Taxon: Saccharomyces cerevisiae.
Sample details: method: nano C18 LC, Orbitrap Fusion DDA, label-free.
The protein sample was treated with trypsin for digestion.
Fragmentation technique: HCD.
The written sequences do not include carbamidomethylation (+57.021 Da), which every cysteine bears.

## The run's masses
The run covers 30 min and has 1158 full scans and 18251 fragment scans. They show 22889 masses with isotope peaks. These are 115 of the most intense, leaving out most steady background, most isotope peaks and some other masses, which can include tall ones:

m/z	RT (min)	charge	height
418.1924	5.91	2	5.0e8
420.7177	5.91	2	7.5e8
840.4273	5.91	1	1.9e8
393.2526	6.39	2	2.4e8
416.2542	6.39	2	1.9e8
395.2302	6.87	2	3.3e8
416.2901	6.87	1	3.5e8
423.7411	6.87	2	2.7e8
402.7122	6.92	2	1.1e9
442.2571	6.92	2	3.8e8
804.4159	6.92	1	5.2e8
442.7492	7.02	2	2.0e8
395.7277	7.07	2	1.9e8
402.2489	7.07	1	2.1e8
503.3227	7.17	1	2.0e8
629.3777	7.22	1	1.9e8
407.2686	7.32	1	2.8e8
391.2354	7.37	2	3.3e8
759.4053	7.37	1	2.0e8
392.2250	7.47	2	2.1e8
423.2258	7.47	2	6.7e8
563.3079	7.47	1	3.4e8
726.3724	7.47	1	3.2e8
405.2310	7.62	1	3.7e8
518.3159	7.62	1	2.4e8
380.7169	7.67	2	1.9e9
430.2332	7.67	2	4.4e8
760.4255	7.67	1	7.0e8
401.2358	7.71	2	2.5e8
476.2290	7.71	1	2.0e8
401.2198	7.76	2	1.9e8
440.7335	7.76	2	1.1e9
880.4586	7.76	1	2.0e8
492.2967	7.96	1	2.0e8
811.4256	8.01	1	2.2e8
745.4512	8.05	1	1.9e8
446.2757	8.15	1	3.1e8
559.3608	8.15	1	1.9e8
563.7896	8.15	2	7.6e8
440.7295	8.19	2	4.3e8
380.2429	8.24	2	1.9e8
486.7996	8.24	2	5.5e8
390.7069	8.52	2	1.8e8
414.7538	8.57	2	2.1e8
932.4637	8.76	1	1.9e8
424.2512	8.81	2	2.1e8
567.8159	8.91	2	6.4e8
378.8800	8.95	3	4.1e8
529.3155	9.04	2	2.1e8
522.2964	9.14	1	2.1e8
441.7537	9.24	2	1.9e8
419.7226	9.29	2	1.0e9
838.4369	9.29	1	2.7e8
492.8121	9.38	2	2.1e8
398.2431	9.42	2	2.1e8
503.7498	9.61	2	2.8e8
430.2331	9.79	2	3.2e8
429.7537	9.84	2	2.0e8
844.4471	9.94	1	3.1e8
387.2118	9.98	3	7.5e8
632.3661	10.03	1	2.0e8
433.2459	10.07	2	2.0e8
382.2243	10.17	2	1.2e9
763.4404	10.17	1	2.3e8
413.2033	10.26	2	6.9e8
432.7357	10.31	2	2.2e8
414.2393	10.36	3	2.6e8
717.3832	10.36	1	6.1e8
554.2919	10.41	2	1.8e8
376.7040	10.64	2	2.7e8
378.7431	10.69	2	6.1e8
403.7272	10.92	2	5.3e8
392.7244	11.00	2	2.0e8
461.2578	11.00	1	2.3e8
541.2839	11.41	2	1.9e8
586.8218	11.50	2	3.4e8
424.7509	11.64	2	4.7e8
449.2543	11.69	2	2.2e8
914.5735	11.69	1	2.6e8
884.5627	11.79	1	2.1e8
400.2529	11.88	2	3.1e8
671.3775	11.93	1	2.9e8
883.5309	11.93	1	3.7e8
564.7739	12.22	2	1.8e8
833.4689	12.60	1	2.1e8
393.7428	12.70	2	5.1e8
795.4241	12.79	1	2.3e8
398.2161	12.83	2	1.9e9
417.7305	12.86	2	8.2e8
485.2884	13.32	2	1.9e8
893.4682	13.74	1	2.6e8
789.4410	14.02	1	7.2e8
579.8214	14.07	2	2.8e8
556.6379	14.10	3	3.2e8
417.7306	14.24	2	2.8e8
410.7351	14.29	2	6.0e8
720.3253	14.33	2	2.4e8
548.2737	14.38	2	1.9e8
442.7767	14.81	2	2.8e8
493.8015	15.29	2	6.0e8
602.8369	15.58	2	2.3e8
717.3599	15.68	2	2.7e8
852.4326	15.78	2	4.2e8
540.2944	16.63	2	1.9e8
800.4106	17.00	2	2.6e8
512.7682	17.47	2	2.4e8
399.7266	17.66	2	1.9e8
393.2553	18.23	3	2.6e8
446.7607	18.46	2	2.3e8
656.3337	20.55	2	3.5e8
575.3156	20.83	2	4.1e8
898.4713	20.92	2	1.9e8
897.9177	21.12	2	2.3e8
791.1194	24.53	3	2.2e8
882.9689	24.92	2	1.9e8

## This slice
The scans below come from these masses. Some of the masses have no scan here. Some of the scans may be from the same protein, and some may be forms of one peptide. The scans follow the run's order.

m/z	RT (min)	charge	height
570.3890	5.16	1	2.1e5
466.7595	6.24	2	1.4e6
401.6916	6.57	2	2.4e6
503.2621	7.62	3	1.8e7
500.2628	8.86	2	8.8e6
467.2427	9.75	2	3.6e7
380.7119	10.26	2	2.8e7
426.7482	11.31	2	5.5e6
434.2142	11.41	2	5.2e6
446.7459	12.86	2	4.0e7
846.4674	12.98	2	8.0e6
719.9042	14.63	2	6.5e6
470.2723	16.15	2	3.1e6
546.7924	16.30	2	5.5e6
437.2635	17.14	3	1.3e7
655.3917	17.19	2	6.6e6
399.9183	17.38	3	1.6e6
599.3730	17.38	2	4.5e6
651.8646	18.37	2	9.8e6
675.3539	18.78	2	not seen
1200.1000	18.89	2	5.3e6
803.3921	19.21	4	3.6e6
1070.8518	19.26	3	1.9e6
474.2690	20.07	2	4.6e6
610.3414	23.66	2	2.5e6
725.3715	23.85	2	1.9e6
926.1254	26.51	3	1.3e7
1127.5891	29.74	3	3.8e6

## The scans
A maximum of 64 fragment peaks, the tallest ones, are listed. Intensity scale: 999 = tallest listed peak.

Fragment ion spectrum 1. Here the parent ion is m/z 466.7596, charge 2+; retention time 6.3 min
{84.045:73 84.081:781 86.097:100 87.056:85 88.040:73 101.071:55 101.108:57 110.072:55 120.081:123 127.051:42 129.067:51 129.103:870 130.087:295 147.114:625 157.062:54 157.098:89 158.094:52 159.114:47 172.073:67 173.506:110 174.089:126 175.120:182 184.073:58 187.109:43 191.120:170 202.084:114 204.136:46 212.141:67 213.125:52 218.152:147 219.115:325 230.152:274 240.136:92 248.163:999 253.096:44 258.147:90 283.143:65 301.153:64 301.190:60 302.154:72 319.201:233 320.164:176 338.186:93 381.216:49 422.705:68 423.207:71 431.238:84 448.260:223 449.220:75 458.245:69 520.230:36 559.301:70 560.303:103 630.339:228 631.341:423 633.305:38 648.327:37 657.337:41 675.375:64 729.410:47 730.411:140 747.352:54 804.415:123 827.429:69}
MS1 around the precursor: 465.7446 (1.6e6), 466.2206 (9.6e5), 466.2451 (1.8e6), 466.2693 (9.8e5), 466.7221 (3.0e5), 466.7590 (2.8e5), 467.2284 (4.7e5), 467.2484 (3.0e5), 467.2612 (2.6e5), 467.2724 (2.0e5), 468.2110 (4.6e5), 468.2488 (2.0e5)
Fragment assignments:
147.114	y1
218.152	y2
675.375	y6
338.186	y6 2+
804.415	y7
258.147	b2
129.103	y1-H2O
130.087	y1-NH3
240.136	b2-H2O
101.108	a1
230.152	a2
301.190	a3
458.245	precursor-NH3 2+
84.045	E-H2O immonium
84.081	K-NH3 immonium
Match: KEAEEKAK
P(correct): 95%
Source protein: V-type proton ATPase subunit E (VMA4, P22203) (or a close relative)

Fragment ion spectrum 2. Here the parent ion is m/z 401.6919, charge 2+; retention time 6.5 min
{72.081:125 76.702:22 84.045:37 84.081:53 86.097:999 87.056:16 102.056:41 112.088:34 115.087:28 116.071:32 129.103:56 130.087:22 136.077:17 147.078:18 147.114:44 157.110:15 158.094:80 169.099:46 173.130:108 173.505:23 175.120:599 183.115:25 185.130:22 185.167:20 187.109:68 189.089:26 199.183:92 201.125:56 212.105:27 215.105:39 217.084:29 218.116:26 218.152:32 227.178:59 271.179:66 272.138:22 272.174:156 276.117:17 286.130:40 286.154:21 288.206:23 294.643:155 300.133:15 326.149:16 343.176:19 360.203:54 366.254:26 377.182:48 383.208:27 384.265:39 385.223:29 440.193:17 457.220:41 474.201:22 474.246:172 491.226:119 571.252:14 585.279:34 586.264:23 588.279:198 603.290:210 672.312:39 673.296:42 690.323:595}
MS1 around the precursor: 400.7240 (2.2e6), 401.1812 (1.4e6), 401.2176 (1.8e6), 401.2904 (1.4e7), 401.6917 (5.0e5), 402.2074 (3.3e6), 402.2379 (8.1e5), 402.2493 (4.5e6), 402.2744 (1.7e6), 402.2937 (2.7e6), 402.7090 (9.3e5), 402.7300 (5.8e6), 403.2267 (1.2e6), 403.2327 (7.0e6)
Fragment assignments:
175.120	y1
377.182	y3
491.226	y4
588.279	y5
294.643	y5 2+
215.105	b2
157.110	y1-H2O
158.094	y1-NH3
272.138	y2-H2O
474.201	y4-NH3
571.252	y5-NH3
286.130	y5-NH3 2+
187.109	a2
72.081	V immonium
87.056	N immonium
112.088	R-NH3 immonium
Match: VDPNSDR
P(correct): 98%
Source protein: Homocitrate dehydratase, mitochondrial (ACO2, P39533)

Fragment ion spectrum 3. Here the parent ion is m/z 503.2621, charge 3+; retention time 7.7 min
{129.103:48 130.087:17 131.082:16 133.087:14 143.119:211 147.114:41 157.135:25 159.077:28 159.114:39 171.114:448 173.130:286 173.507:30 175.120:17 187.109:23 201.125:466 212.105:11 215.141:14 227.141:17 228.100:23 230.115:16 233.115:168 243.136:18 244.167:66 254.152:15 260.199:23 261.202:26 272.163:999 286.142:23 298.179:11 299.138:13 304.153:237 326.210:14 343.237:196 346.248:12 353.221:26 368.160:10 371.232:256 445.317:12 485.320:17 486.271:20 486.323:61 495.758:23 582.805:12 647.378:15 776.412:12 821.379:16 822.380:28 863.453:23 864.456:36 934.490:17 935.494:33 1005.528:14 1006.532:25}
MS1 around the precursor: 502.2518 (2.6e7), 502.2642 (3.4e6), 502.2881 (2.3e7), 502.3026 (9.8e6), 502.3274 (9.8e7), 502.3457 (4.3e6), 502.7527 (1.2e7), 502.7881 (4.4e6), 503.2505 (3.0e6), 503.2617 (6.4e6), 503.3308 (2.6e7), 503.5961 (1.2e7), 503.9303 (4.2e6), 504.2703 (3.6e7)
Fragment assignments: no assignments
Match: none found

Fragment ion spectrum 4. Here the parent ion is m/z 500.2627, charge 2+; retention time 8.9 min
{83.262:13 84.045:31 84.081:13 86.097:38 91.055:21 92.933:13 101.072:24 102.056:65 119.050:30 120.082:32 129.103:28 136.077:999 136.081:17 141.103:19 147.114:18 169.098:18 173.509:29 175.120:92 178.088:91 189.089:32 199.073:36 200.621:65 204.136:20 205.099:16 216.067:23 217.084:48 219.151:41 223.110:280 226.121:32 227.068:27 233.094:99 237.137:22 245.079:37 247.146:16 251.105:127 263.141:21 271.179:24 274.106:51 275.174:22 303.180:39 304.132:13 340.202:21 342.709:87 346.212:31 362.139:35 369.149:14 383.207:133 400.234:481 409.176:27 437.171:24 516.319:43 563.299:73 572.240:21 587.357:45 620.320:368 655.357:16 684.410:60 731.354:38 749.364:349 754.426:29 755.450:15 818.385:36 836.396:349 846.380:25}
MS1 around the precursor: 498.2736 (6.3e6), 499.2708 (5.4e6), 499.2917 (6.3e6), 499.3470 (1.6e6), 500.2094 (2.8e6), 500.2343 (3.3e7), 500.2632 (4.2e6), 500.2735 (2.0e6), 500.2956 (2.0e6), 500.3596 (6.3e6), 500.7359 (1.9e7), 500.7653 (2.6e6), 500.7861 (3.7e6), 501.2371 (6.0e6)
Fragment assignments:
147.114	y1
204.136	y2
275.174	y3
346.212	y4
516.319	y6
587.357	y7
684.410	y8
342.709	y8 2+
755.450	y9
245.079	b2
129.103	y1-H2O
227.068	b2-H2O
102.056	a1
217.084	a2
84.045	E-H2O immonium
84.081	K-NH3 immonium
86.097	L/I immonium
Match: EDAPAGIAAGK
P(correct): 90%
Source protein: Glycerol-1-phosphate phosphohydrolase 1 (GPP1, P41277) (or a close relative)

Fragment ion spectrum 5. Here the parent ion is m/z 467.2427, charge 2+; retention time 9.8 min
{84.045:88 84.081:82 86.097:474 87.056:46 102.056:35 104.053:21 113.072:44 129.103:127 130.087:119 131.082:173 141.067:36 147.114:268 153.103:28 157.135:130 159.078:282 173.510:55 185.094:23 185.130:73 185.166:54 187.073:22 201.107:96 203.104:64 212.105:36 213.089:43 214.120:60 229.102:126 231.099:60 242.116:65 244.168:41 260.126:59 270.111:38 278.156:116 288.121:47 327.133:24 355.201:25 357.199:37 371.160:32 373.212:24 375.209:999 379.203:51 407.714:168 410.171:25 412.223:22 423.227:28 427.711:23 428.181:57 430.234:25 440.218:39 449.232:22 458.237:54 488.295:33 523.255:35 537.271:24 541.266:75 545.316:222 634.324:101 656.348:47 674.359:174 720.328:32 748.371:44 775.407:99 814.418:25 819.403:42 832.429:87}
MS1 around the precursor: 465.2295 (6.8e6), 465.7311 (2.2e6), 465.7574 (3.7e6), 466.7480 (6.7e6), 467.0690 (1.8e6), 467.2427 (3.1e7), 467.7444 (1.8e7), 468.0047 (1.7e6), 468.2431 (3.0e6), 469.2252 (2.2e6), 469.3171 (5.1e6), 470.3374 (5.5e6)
Fragment assignments:
147.114	y1
278.156	y2
375.209	y3
488.295	y4
545.316	y5
674.359	y6
775.407	y7
832.429	y8
159.078	b2
260.126	b3
129.103	y1-H2O
130.087	y1-NH3
357.199	y3-H2O
656.348	y6-H2O
379.203	y7-H2O 2+
814.418	y8-H2O
407.714	y8-H2O 2+
141.067	b2-H2O
242.116	b3-H2O
371.160	b4-H2O
428.181	b5-H2O
541.266	b6-H2O
131.082	a2
458.237	precursor-H2O 2+
187.073	internal-EG
201.107	internal-PM-CO
203.104	internal-TE-CO
213.089	internal-TE-H2O
229.102	internal-PM
231.099	internal-TE
270.111	internal-GTE-H2O
288.121	internal-GTE
84.045	E-H2O immonium
84.081	K-NH3 immonium
86.097	L/I immonium
102.056	E immonium
104.053	M immonium
Match: TGTEGIPMK
P(correct): 99%
Source protein: Acetyl-coenzyme A synthetase 2 (ACS2, P52910)

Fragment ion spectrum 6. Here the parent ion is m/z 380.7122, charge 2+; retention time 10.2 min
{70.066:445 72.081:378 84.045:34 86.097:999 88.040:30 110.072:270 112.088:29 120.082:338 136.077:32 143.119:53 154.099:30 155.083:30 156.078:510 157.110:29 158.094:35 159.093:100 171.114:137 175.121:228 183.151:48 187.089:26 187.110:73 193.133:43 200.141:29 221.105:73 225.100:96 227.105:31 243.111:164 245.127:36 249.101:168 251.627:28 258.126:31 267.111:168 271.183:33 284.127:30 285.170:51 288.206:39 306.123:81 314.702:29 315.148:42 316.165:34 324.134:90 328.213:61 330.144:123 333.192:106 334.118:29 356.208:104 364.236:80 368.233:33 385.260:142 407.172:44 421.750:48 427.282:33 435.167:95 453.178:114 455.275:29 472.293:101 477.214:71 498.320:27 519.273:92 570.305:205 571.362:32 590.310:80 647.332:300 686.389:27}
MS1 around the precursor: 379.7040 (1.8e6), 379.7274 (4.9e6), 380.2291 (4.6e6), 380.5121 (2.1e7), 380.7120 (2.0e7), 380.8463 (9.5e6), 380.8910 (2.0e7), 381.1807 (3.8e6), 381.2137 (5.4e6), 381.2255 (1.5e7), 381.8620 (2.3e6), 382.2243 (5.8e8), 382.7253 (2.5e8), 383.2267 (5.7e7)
Fragment assignments:
175.121	y1
333.192	y3
519.273	y4
590.310	y5
647.332	y6
171.114	b2
157.110	y1-H2O
158.094	y1-NH3
245.127	y2-NH3
316.165	y3-NH3
251.627	y4-NH3 2+
143.119	a2
315.148	internal-GAW
86.097	L/I immonium
112.088	R-NH3 immonium
159.093	W immonium
Match: IGAWASR
P(correct): 99%
Source protein: Pyridoxamine 5'-phosphate oxidase (PDX3, P38075)

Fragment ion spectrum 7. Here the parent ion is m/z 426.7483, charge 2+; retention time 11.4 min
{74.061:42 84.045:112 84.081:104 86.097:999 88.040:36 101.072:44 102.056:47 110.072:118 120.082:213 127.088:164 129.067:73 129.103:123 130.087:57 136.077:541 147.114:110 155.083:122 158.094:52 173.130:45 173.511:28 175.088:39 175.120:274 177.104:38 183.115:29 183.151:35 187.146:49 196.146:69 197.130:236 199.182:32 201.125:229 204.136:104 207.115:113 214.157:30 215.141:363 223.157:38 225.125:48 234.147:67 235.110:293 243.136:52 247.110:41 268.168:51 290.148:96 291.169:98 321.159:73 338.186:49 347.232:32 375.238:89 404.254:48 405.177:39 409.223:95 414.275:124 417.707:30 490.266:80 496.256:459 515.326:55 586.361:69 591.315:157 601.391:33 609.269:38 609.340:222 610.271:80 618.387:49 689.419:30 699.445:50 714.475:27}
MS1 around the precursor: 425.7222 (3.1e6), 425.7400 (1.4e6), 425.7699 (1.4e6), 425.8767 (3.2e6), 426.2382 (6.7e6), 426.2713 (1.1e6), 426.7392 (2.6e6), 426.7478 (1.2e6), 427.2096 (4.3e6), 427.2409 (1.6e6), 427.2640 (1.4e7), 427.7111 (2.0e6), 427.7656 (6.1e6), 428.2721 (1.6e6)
Fragment assignments:
147.114	y1
204.136	y2
291.169	y3
404.254	y4
618.387	y6
689.419	y7
235.110	b2
129.103	y1-H2O
130.087	y1-NH3
207.115	a2
74.061	T immonium
84.081	K-NH3 immonium
86.097	L/I immonium
136.077	Y immonium
Match: YATLISGK
P(correct): 99%
Source protein: L-threo-3-hydroxyaspartate ammonia-lyase (SRY1, P36007)
Another precursor seems to contribute: GPLATPIGK, 2+, precursor 427.26. Ions: b2 155.083, b3 268.168, y4 414.275, y5 515.326, y6 586.361, y7 699.445

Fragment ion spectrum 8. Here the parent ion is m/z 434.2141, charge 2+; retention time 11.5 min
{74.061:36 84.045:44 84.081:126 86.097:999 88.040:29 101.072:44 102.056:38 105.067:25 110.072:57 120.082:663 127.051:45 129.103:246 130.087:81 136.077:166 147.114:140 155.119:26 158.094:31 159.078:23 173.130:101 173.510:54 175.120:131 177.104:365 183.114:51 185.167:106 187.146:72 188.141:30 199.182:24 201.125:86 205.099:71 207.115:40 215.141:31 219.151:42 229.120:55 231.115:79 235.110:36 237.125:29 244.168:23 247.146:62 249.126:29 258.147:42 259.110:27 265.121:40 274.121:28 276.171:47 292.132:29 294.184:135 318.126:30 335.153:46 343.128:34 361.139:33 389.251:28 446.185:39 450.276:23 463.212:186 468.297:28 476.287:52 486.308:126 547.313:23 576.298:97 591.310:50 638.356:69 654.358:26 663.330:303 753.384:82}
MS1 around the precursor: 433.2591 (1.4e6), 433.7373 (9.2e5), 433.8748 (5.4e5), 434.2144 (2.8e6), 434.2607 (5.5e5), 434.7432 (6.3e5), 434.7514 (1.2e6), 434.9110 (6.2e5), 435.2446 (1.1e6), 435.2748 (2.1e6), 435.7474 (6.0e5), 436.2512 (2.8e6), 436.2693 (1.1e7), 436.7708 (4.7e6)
Fragment assignments:
175.120	y1
335.153	y2
463.212	y3
576.298	y4
663.330	y5
205.099	b2
292.132	b3
158.094	y1-NH3
318.126	y2-NH3
446.185	y3-NH3
274.121	b3-H2O
177.104	a2
173.130	internal-SI-CO
183.114	internal-SI-H2O
201.125	internal-SI
207.115	internal-FS-CO
235.110	internal-FS
84.045	Q-NH3 immonium
86.097	L/I immonium
101.072	Q immonium
120.082	F immonium
Match: GFSIQCR
P(correct): 95%
Source protein: Pyruvate carboxylase 2 (PYC2, P32327)

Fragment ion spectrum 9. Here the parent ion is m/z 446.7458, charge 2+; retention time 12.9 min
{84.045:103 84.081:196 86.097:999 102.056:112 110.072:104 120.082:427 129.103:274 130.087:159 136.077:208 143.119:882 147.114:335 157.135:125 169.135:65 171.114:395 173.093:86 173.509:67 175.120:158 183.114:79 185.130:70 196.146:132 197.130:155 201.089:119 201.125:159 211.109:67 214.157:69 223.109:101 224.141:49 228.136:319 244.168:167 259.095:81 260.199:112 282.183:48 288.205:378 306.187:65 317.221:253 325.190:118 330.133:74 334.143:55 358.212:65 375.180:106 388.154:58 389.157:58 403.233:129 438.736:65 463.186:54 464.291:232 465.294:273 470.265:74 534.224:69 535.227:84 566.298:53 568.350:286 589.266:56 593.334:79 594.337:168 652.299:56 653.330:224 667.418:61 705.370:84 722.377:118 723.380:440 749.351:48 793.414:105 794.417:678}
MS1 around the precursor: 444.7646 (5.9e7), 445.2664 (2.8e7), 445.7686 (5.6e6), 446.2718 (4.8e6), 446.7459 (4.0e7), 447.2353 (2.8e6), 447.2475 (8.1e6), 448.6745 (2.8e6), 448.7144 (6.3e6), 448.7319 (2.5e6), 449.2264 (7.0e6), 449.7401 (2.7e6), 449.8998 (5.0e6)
Fragment assignments:
147.114	y1
260.199	y2
317.221	y3
464.291	y4
593.334	y5
722.377	y6
793.414	y7
171.114	b2
129.103	y1-H2O
130.087	y1-NH3
143.119	a2
330.133	internal-AEE
334.143	internal-EFG
463.186	internal-EEFG
84.045	E-H2O immonium
84.081	K-NH3 immonium
86.097	L/I immonium
102.056	E immonium
120.082	F immonium
Match: VAEEFGIK
P(correct): 99%
Source protein: Glutamine synthetase (GLN1, P32288)

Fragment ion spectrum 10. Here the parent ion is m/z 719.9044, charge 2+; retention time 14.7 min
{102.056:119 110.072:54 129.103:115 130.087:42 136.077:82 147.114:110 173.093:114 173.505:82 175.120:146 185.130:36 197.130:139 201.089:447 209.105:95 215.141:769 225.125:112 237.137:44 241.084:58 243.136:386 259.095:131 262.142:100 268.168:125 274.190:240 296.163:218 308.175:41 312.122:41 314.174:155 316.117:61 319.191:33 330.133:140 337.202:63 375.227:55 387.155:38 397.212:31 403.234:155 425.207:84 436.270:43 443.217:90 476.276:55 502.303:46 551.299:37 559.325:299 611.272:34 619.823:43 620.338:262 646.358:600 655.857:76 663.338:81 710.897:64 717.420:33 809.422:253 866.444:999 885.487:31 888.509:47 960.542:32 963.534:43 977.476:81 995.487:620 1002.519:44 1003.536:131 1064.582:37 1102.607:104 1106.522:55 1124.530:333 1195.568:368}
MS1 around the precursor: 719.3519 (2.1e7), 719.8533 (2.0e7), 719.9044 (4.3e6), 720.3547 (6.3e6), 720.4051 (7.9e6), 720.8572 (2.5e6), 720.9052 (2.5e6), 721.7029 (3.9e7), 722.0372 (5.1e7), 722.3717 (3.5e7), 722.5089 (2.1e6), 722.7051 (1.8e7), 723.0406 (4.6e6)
Fragment assignments:
147.114	y1
262.142	y2
375.227	y3
476.276	y4
888.509	y8
1003.536	y9
1102.607	y10
620.338	y11 2+
655.857	y12 2+
337.202	b3
436.270	b4
551.299	b5
963.534	b9
1064.582	b10
129.103	y1-H2O
130.087	y1-NH3
319.191	b3-H2O
710.897	precursor-H2O 2+
308.175	internal-AHV
102.056	E immonium
110.072	H immonium
Match: KAHVDLEGLTLDK
P(correct): 99%
Source protein: Argininosuccinate synthase (ARG1, P22768)

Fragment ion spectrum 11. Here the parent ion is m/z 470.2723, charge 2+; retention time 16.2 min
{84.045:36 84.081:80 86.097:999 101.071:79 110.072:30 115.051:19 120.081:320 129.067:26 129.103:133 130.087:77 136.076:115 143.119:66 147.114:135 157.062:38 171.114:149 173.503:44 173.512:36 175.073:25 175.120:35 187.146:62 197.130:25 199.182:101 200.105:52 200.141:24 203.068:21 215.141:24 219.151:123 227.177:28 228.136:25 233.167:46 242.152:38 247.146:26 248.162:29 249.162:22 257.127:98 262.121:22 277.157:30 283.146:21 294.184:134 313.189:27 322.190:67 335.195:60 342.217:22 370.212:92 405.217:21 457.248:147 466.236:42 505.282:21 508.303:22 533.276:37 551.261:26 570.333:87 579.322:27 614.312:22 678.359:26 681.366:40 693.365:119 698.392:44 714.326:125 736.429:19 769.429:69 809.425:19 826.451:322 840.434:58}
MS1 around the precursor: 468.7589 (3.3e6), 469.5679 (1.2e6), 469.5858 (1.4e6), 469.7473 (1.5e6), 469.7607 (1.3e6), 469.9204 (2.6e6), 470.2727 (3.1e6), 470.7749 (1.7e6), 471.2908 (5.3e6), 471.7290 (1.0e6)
Fragment assignments:
147.114	y1
294.184	y2
457.248	y3
570.333	y4
698.392	y5
769.429	y6
826.451	y7
171.114	b2
242.152	b3
370.212	b4
129.103	y1-H2O
130.087	y1-NH3
277.157	y2-NH3
681.366	y5-NH3
809.425	y7-NH3
405.217	y7-NH3 2+
143.119	a2
342.217	a4
129.067	internal-GA
200.105	internal-AQ
257.127	internal-GAQ
313.189	internal-AQI
84.045	Q-NH3 immonium
84.081	K-NH3 immonium
86.097	L/I immonium
101.071	Q immonium
120.081	F immonium
136.076	Y immonium
Match: LGAQIYFK
P(correct): 99%
Source protein: L-threo-3-hydroxyaspartate ammonia-lyase (SRY1, P36007)

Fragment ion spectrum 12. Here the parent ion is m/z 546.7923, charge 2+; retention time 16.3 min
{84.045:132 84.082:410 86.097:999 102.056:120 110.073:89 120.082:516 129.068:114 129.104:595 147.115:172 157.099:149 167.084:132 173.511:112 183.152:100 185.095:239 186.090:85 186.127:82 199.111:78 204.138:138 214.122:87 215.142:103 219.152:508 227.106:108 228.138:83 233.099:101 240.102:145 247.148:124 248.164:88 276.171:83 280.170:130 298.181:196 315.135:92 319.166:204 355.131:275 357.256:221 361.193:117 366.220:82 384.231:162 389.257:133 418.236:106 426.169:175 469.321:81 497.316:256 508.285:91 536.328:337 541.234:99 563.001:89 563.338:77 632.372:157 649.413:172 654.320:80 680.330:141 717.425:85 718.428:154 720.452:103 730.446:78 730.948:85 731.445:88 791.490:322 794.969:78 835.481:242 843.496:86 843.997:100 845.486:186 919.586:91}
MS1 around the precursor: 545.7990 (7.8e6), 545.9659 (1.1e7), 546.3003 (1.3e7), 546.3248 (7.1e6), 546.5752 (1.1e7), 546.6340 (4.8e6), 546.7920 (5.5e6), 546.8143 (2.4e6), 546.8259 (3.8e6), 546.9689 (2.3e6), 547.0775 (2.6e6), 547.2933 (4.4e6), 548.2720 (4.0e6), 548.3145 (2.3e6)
Fragment assignments:
276.171	y2
389.257	y3
536.328	y4
649.413	y5
720.452	y6
835.481	y7
240.102	b2-H2O
355.131	b3-H2O
426.169	b4-H2O
102.056	a1
315.135	internal-QDA
84.045	E-H2O immonium
86.097	L/I immonium
120.082	F immonium
Match: EQDALFITR
P(correct): 99%
Source protein: 26S proteasome regulatory subunit RPN1 (RPN1, P38764)

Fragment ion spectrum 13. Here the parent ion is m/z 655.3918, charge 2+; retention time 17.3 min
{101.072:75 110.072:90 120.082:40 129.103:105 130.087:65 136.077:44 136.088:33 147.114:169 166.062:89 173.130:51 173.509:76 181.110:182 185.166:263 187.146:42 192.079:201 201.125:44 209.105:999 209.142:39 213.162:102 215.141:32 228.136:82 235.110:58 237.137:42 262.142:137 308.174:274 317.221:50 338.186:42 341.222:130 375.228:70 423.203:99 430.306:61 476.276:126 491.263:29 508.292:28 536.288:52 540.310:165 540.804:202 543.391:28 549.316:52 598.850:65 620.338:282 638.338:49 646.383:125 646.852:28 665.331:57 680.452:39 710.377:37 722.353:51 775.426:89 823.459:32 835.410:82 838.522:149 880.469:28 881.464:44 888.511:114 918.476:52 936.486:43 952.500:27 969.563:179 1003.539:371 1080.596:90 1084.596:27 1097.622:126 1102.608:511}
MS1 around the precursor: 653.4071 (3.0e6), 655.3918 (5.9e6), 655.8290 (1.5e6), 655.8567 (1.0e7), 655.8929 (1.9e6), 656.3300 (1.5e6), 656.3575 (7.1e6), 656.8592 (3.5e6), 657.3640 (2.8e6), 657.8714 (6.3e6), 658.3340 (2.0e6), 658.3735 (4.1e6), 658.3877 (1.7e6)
Fragment assignments:
147.114	y1
317.221	y3
430.306	y4
543.391	y5
680.452	y6
838.522	y8
969.563	y9
1097.622	y10
549.316	y10 2+
598.850	y11 2+
213.162	b2
341.222	b3
129.103	y1-H2O
130.087	y1-NH3
476.276	y9-H2O 2+
1080.596	y10-NH3
540.310	y10-H2O 2+
540.804	y10-NH3 2+
185.166	a2
646.383	precursor-H2O 2+
101.072	Q immonium
110.072	H immonium
Match: IVQMGTHILGIK
P(correct): 99%
Source protein: Pyruvate carboxylase 2 (PYC2, P32327) (or a close relative)
Another precursor seems to contribute: AHVDLEGLTLDK, 2+, precursor 655.86. Ions: b2 209.105, y2 262.142, b3 308.174, y3 375.228, b4 423.203, b5 536.288, b6 665.331, b7 722.353, y7 775.426, y8 888.511, b9 936.486, y9 1003.539, y10 1102.608

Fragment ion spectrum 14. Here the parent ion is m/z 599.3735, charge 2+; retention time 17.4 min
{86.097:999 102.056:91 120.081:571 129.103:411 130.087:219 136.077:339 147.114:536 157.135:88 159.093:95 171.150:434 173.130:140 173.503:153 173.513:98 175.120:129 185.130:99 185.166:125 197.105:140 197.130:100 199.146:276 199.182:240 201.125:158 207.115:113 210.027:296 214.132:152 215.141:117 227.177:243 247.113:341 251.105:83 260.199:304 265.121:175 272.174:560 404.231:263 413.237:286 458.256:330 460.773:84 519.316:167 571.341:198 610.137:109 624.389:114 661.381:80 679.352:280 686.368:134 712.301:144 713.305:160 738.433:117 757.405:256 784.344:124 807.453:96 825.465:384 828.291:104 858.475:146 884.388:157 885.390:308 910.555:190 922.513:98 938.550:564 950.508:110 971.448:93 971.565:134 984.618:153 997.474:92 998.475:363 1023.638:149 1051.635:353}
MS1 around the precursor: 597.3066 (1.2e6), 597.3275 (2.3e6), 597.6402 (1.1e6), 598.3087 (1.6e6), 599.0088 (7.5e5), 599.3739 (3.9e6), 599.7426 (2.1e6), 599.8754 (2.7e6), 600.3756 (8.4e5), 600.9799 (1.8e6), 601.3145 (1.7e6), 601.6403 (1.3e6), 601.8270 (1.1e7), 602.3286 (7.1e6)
Fragment assignments:
147.114	y1
260.199	y2
984.618	y9
214.132	b2
624.389	b6
738.433	b7
825.465	b8
413.237	b8 2+
938.550	b9
1051.635	b10
129.103	y1-H2O
130.087	y1-NH3
197.105	b2-NH3
807.453	b8-H2O
404.231	b8-H2O 2+
460.773	b9-H2O 2+
910.555	a9
1023.638	a10
86.097	L/I immonium
Match: GRPSLINSLIK
P(correct): 99%
Source protein: Probable kynurenine--oxoglutarate transaminase BNA3 (BNA3, P47039)

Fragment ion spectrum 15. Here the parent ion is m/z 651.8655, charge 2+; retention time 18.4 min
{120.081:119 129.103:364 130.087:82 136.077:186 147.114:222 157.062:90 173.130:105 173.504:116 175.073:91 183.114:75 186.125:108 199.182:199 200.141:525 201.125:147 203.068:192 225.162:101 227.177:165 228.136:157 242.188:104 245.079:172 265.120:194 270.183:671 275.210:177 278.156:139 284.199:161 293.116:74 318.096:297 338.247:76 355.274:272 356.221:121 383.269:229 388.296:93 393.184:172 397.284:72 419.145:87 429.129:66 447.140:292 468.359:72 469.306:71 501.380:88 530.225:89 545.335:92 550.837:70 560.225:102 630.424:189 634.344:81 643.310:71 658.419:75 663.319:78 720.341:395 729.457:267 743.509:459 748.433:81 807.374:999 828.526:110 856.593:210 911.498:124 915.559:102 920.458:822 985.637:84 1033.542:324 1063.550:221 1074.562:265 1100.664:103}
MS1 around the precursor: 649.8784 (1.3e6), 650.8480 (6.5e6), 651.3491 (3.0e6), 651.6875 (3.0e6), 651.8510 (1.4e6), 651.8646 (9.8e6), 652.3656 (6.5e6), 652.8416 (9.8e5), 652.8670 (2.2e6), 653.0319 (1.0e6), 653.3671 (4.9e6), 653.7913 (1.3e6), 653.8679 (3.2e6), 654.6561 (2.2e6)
Fragment assignments:
147.114	y1
278.156	y2
393.184	y3
663.319	y6
720.341	y7
807.374	y8
920.458	y9
1033.542	y10
270.183	b3
383.269	b4
130.087	y1-NH3
129.103	a2
242.188	a3
355.274	a4
284.199	internal-GII
397.284	internal-GIIL
Match: VGIILSGGNVDMK
P(correct): 99%
Source protein: L-threo-3-hydroxyaspartate ammonia-lyase (SRY1, P36007)

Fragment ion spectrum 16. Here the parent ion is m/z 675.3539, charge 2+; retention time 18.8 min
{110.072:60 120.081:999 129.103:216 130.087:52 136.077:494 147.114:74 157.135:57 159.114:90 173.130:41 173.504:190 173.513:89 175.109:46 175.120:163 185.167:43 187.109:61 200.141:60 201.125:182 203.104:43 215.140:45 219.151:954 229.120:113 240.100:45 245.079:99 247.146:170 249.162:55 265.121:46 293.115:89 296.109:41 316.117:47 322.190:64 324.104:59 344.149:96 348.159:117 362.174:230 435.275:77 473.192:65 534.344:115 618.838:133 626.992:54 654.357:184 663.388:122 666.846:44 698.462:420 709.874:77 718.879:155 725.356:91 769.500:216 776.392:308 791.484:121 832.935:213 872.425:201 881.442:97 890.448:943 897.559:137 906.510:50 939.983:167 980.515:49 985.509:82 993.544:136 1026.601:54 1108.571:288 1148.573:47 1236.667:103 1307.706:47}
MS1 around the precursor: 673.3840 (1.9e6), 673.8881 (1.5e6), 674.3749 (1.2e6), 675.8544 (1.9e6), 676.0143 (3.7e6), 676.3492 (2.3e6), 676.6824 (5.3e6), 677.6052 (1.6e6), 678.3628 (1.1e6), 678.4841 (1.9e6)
Fragment assignments:
175.120	y1
698.462	y6
769.500	y7
897.559	y8
1026.601	y9
324.104	b2
296.109	a2
666.846	precursor-NH3 2+
136.077	Y immonium
Match: CYEQAPLTVLR
P(correct): 85%
Source protein: Argininosuccinate synthase (ARG1, P22768)

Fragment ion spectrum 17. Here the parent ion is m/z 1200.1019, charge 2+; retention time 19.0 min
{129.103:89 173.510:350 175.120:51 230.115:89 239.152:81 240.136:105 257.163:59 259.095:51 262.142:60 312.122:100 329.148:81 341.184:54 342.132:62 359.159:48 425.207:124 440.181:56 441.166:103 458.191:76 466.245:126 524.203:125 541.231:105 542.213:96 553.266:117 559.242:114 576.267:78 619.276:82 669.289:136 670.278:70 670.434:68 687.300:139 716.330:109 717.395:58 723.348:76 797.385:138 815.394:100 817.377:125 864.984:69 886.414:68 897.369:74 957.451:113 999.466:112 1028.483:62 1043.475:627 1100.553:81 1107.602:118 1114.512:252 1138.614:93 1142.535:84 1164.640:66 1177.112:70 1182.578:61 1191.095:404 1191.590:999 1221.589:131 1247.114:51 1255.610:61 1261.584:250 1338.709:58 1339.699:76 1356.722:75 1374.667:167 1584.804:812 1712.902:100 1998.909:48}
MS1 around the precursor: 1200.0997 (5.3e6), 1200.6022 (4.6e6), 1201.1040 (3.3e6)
Fragment assignments:
262.142	y2
425.207	y3
553.266	y4
716.330	y5
817.377	y6
1043.475	y8
1114.512	y9
1261.584	y10
1374.667	y11
1584.804	y13
1712.902	y14
1100.553	y18 2+
329.148	b3
458.191	b4
559.242	b5
687.300	b6
815.394	b7
1138.614	b10
1356.722	b12
129.103	y1-H2O
312.122	b3-NH3
440.181	b4-H2O
441.166	b4-NH3
541.231	b5-H2O
542.213	b5-NH3
669.289	b6-H2O
670.278	b6-NH3
797.385	b7-H2O
1338.709	b12-H2O
1339.699	b12-NH3
1191.095	precursor-H2O 2+
1191.590	precursor-NH3 2+
230.115	internal-TQ
257.163	internal-QK
259.095	internal-EE
359.159	internal-ETQ
619.276	internal-PETYQ
Match: QAEETQKPIIFAPETYQYDK
P(correct): 99%
Source protein: Pyridoxamine 5'-phosphate oxidase (PDX3, P38075)

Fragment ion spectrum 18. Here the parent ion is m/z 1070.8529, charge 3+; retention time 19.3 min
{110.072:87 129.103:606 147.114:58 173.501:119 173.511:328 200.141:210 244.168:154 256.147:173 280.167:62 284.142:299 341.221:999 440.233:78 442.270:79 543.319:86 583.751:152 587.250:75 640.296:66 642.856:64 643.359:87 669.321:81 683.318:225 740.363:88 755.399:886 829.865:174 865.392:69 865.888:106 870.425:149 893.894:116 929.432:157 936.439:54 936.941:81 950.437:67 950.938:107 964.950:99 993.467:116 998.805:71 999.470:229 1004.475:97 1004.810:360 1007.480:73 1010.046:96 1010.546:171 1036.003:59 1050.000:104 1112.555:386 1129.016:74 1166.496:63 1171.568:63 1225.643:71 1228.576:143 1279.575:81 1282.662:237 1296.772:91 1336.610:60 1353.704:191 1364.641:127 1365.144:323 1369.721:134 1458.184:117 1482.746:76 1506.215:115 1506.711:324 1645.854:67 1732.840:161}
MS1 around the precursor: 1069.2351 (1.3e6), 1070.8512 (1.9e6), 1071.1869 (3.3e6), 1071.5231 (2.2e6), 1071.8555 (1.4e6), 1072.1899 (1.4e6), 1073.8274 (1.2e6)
Fragment assignments:
147.114	y1
244.168	y2
341.221	y3
442.270	y4
543.319	y5
755.399	y7
870.425	y8
999.470	y9
1112.555	y10
1225.643	y11
1282.662	y12
1353.704	y13
1482.746	y14
1732.840	y16
1364.641	y25 2+
1506.215	y27 2+
1004.475	y27 3+
200.141	b2
1228.576	b11
683.318	b12 2+
929.432	b16 2+
964.950	b17 2+
993.467	b18 2+
1050.000	b19 2+
129.103	y1-H2O
280.167	b3-NH3
256.147	internal-PW-CO
284.142	internal-PW
587.250	internal-PWSTD
110.072	H immonium
1365.144	y25 2+ isotope
1506.711	y27 2+ isotope
Match: AKPWSTDENQAHISYEAGILEDPDTTPPK
P(correct): 99%
Source protein: Argininosuccinate synthase (ARG1, P22768)

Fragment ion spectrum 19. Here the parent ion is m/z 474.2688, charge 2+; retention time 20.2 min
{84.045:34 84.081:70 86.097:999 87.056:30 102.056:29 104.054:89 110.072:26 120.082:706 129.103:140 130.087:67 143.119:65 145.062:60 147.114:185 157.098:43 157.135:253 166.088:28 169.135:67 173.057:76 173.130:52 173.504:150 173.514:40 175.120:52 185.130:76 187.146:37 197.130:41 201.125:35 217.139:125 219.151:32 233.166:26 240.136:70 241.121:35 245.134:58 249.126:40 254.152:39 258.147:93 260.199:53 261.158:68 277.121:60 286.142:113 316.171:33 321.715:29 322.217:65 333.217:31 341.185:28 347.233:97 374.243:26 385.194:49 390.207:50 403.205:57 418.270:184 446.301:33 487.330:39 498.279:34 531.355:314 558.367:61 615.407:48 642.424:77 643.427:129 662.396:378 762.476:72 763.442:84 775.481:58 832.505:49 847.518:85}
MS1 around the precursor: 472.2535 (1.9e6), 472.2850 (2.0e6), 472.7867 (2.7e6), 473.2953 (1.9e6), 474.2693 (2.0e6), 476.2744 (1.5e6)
Fragment assignments:
147.114	y1
347.233	y3
531.355	y5
662.396	y6
775.481	y7
173.057	b2
286.142	b3
129.103	y1-H2O
130.087	y1-NH3
145.062	a2
258.147	a3
316.171	internal-LMA
84.081	K-NH3 immonium
86.097	L/I immonium
104.054	M immonium
Match: GDLMAILSK
P(correct): 95%
Source protein: Peroxisomal membrane protein PEX13 (PEX13, P80667)

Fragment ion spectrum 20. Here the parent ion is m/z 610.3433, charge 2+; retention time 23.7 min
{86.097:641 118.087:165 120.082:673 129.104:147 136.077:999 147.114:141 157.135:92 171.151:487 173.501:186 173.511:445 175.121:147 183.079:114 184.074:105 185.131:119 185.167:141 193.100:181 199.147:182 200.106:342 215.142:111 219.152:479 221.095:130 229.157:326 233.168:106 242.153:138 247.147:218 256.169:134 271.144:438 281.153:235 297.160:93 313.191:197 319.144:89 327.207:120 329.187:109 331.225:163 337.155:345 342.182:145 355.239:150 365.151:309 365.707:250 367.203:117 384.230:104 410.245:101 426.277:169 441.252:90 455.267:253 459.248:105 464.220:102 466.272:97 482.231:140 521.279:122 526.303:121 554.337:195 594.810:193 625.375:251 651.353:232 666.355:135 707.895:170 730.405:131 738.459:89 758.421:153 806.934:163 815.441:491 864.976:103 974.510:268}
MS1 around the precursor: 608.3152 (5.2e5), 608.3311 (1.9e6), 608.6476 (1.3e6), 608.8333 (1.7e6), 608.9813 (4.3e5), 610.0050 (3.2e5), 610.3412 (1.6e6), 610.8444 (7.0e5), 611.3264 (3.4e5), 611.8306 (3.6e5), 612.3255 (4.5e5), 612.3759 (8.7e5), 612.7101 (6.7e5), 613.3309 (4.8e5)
Fragment assignments:
118.087	y1
281.153	y2
482.231	y5
666.355	y7
200.106	b2
271.144	b3
384.230	b4
455.267	b5
554.337	b6
625.375	b7
738.459	b8
464.220	y5-H2O
183.079	b2-NH3
367.203	b4-NH3
242.153	internal-AVA
256.169	internal-ALA
313.191	internal-QAL
329.187	internal-AIGS
355.239	internal-ALAV
365.151	internal-GSGY
86.097	L/I immonium
136.077	Y immonium
Match: AQALAVAIGSGYV
P(correct): 99%
Source protein: Ketol-acid reductoisomerase, mitochondrial (ILV5, P06168)

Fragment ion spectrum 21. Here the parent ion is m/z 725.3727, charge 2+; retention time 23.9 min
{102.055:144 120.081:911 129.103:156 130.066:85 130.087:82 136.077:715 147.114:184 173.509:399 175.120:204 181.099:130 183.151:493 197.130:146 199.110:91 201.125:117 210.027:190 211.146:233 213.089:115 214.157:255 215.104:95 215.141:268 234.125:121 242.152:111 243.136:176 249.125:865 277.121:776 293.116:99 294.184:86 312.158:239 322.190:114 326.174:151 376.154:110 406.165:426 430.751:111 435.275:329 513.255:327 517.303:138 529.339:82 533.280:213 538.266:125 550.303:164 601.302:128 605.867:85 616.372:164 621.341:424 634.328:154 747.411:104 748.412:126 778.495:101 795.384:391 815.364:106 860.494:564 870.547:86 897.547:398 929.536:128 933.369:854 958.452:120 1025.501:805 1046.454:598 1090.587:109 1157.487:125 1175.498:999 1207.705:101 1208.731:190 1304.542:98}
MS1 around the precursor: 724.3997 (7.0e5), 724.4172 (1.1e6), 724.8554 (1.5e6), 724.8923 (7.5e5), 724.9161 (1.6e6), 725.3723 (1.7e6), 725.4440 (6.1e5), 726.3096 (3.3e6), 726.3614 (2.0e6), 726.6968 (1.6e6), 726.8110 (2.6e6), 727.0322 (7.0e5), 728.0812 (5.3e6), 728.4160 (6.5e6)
Fragment assignments:
147.114	y1
815.364	y6
1025.501	y8
513.255	y8 2+
215.104	b2
312.158	b3
129.103	y1-H2O
130.087	y1-NH3
326.174	internal-DPL
102.055	E immonium
120.081	F immonium
136.077	Y immonium
Match: VDPLPLDFENYK
P(correct): 90%
Source protein: Uncharacterized protein YJR142W (YJR142W, P47173)

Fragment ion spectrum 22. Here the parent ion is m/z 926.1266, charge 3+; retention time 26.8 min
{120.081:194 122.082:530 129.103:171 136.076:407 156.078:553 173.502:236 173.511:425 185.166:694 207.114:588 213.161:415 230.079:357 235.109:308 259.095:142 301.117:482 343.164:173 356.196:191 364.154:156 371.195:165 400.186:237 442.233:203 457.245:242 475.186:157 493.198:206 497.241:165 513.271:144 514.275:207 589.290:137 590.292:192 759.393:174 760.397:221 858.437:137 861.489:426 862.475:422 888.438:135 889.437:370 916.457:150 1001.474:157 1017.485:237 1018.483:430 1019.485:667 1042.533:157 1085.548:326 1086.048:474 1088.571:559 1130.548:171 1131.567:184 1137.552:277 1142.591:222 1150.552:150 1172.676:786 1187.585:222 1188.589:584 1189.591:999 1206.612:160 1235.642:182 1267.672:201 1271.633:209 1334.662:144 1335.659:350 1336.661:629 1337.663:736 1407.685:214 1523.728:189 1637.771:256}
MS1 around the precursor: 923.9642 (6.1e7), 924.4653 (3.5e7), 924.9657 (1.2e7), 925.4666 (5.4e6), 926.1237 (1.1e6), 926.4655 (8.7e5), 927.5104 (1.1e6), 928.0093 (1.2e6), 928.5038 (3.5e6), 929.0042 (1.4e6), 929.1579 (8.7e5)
Fragment assignments: no assignments
Match: no confident match

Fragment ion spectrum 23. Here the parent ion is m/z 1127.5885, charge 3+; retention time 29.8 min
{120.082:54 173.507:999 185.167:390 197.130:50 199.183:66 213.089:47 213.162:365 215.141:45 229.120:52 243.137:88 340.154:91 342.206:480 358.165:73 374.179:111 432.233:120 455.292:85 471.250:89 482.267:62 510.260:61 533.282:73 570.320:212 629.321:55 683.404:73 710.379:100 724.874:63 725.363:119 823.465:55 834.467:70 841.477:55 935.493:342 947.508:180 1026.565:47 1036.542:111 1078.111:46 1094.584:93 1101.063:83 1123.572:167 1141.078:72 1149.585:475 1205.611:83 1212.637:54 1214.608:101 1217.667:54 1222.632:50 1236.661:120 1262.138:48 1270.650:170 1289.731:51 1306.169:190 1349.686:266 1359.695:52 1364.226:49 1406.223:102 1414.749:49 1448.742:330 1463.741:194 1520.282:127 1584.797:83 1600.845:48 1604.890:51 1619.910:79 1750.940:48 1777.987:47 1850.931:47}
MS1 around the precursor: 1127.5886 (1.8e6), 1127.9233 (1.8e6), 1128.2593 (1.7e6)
Fragment assignments:
510.260	y4
935.493	y8
1036.542	y9
1123.572	y10
1236.661	y11
1448.742	y13
724.874	y13 2+
1850.931	y17
1101.063	y20 2+
1149.585	y21 2+
1270.650	y23 2+
1306.169	y24 2+
1349.686	y25 2+
1406.223	y26 2+
1463.741	y27 2+
1520.282	y28 2+
1584.797	y29 2+
213.162	b2
342.206	b3
455.292	b4
570.320	b5
683.404	b6
841.477	b8
1141.078	y21-NH3 2+
1262.138	y23-NH3 2+
823.465	b8-H2O
185.167	a2
213.089	internal-PD
215.141	internal-IE-CO
229.120	internal-ID
243.137	internal-IE
340.154	internal-EID-H2O
358.165	internal-EID
471.250	internal-IEID
120.082	F immonium
Match: VIEIDLSAIEPHVNGPFTPDLSTPISQYAEK
P(correct): 99%
Source protein: Homocitrate dehydratase, mitochondrial (ACO2, P39533)

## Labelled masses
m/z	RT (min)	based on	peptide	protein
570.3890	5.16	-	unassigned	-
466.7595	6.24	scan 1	KEAEEKAK	VMA4 (or a close relative)
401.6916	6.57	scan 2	VDPNSDR	ACO2
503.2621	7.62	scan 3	unassigned	-
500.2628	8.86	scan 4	EDAPAGIAAGK	GPP1 (or a close relative)
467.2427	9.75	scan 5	TGTEGIPMK	ACS2
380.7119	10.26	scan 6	IGAWASR	PDX3
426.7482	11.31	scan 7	YATLISGK	SRY1
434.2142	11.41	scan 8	GFSIQCR	PYC2
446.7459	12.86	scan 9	VAEEFGIK	GLN1
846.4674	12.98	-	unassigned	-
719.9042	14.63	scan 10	KAHVDLEGLTLDK	ARG1
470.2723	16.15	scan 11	LGAQIYFK	SRY1
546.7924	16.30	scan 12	EQDALFITR	RPN1
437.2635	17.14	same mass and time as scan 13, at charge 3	IVQMGTHILGIK	PYC2 (or a close relative)
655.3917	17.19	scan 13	IVQMGTHILGIK	PYC2 (or a close relative)
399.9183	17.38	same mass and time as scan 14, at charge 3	GRPSLINSLIK	BNA3
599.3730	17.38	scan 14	GRPSLINSLIK	BNA3
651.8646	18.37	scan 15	VGIILSGGNVDMK	SRY1
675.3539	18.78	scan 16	CYEQAPLTVLR	ARG1
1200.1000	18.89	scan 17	QAEETQKPIIFAPETYQYDK	PDX3
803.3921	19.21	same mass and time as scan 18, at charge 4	AKPWSTDENQAHISYEAGILEDPDTTPPK	ARG1
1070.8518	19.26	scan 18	AKPWSTDENQAHISYEAGILEDPDTTPPK	ARG1
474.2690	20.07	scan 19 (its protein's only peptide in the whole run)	GDLMAILSK	PEX13 (rests on one peptide)
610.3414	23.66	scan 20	AQALAVAIGSGYV	ILV5
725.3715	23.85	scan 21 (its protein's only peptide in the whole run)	VDPLPLDFENYK	YJR142W (rests on one peptide)
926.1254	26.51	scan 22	unassigned	-
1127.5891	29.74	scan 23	VIEIDLSAIEPHVNGPFTPDLSTPISQYAEK	ACO2

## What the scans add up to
- Scans 2 and 23: 2 peptides of Homocitrate dehydratase, mitochondrial (ACO2, P39533). These scans cover residues 337-367 and 562-568 of its 789 residues.
- Scans 6 and 17: 2 peptides of Pyridoxamine 5'-phosphate oxidase (PDX3, P38075). These scans cover residues 4-23 and 146-152 of its 228 residues.
- Scans 7, 11 and 15: 3 peptides of L-threo-3-hydroxyaspartate ammonia-lyase (SRY1, P36007). These scans cover residues 35-42, 299-311 and 313-320 of its 326 residues.
- Scans 8 and 13: 2 peptides of Pyruvate carboxylase 2 (PYC2, P32327). These scans cover residues 356-362 and 724-735 of its 1180 residues. 1 of the peptides could also come from a close relative.
- Scans 10, 16 and 18: 3 peptides of Argininosuccinate synthase (ARG1, P22768). These scans cover residues 175-203 and 284-307 of its 420 residues.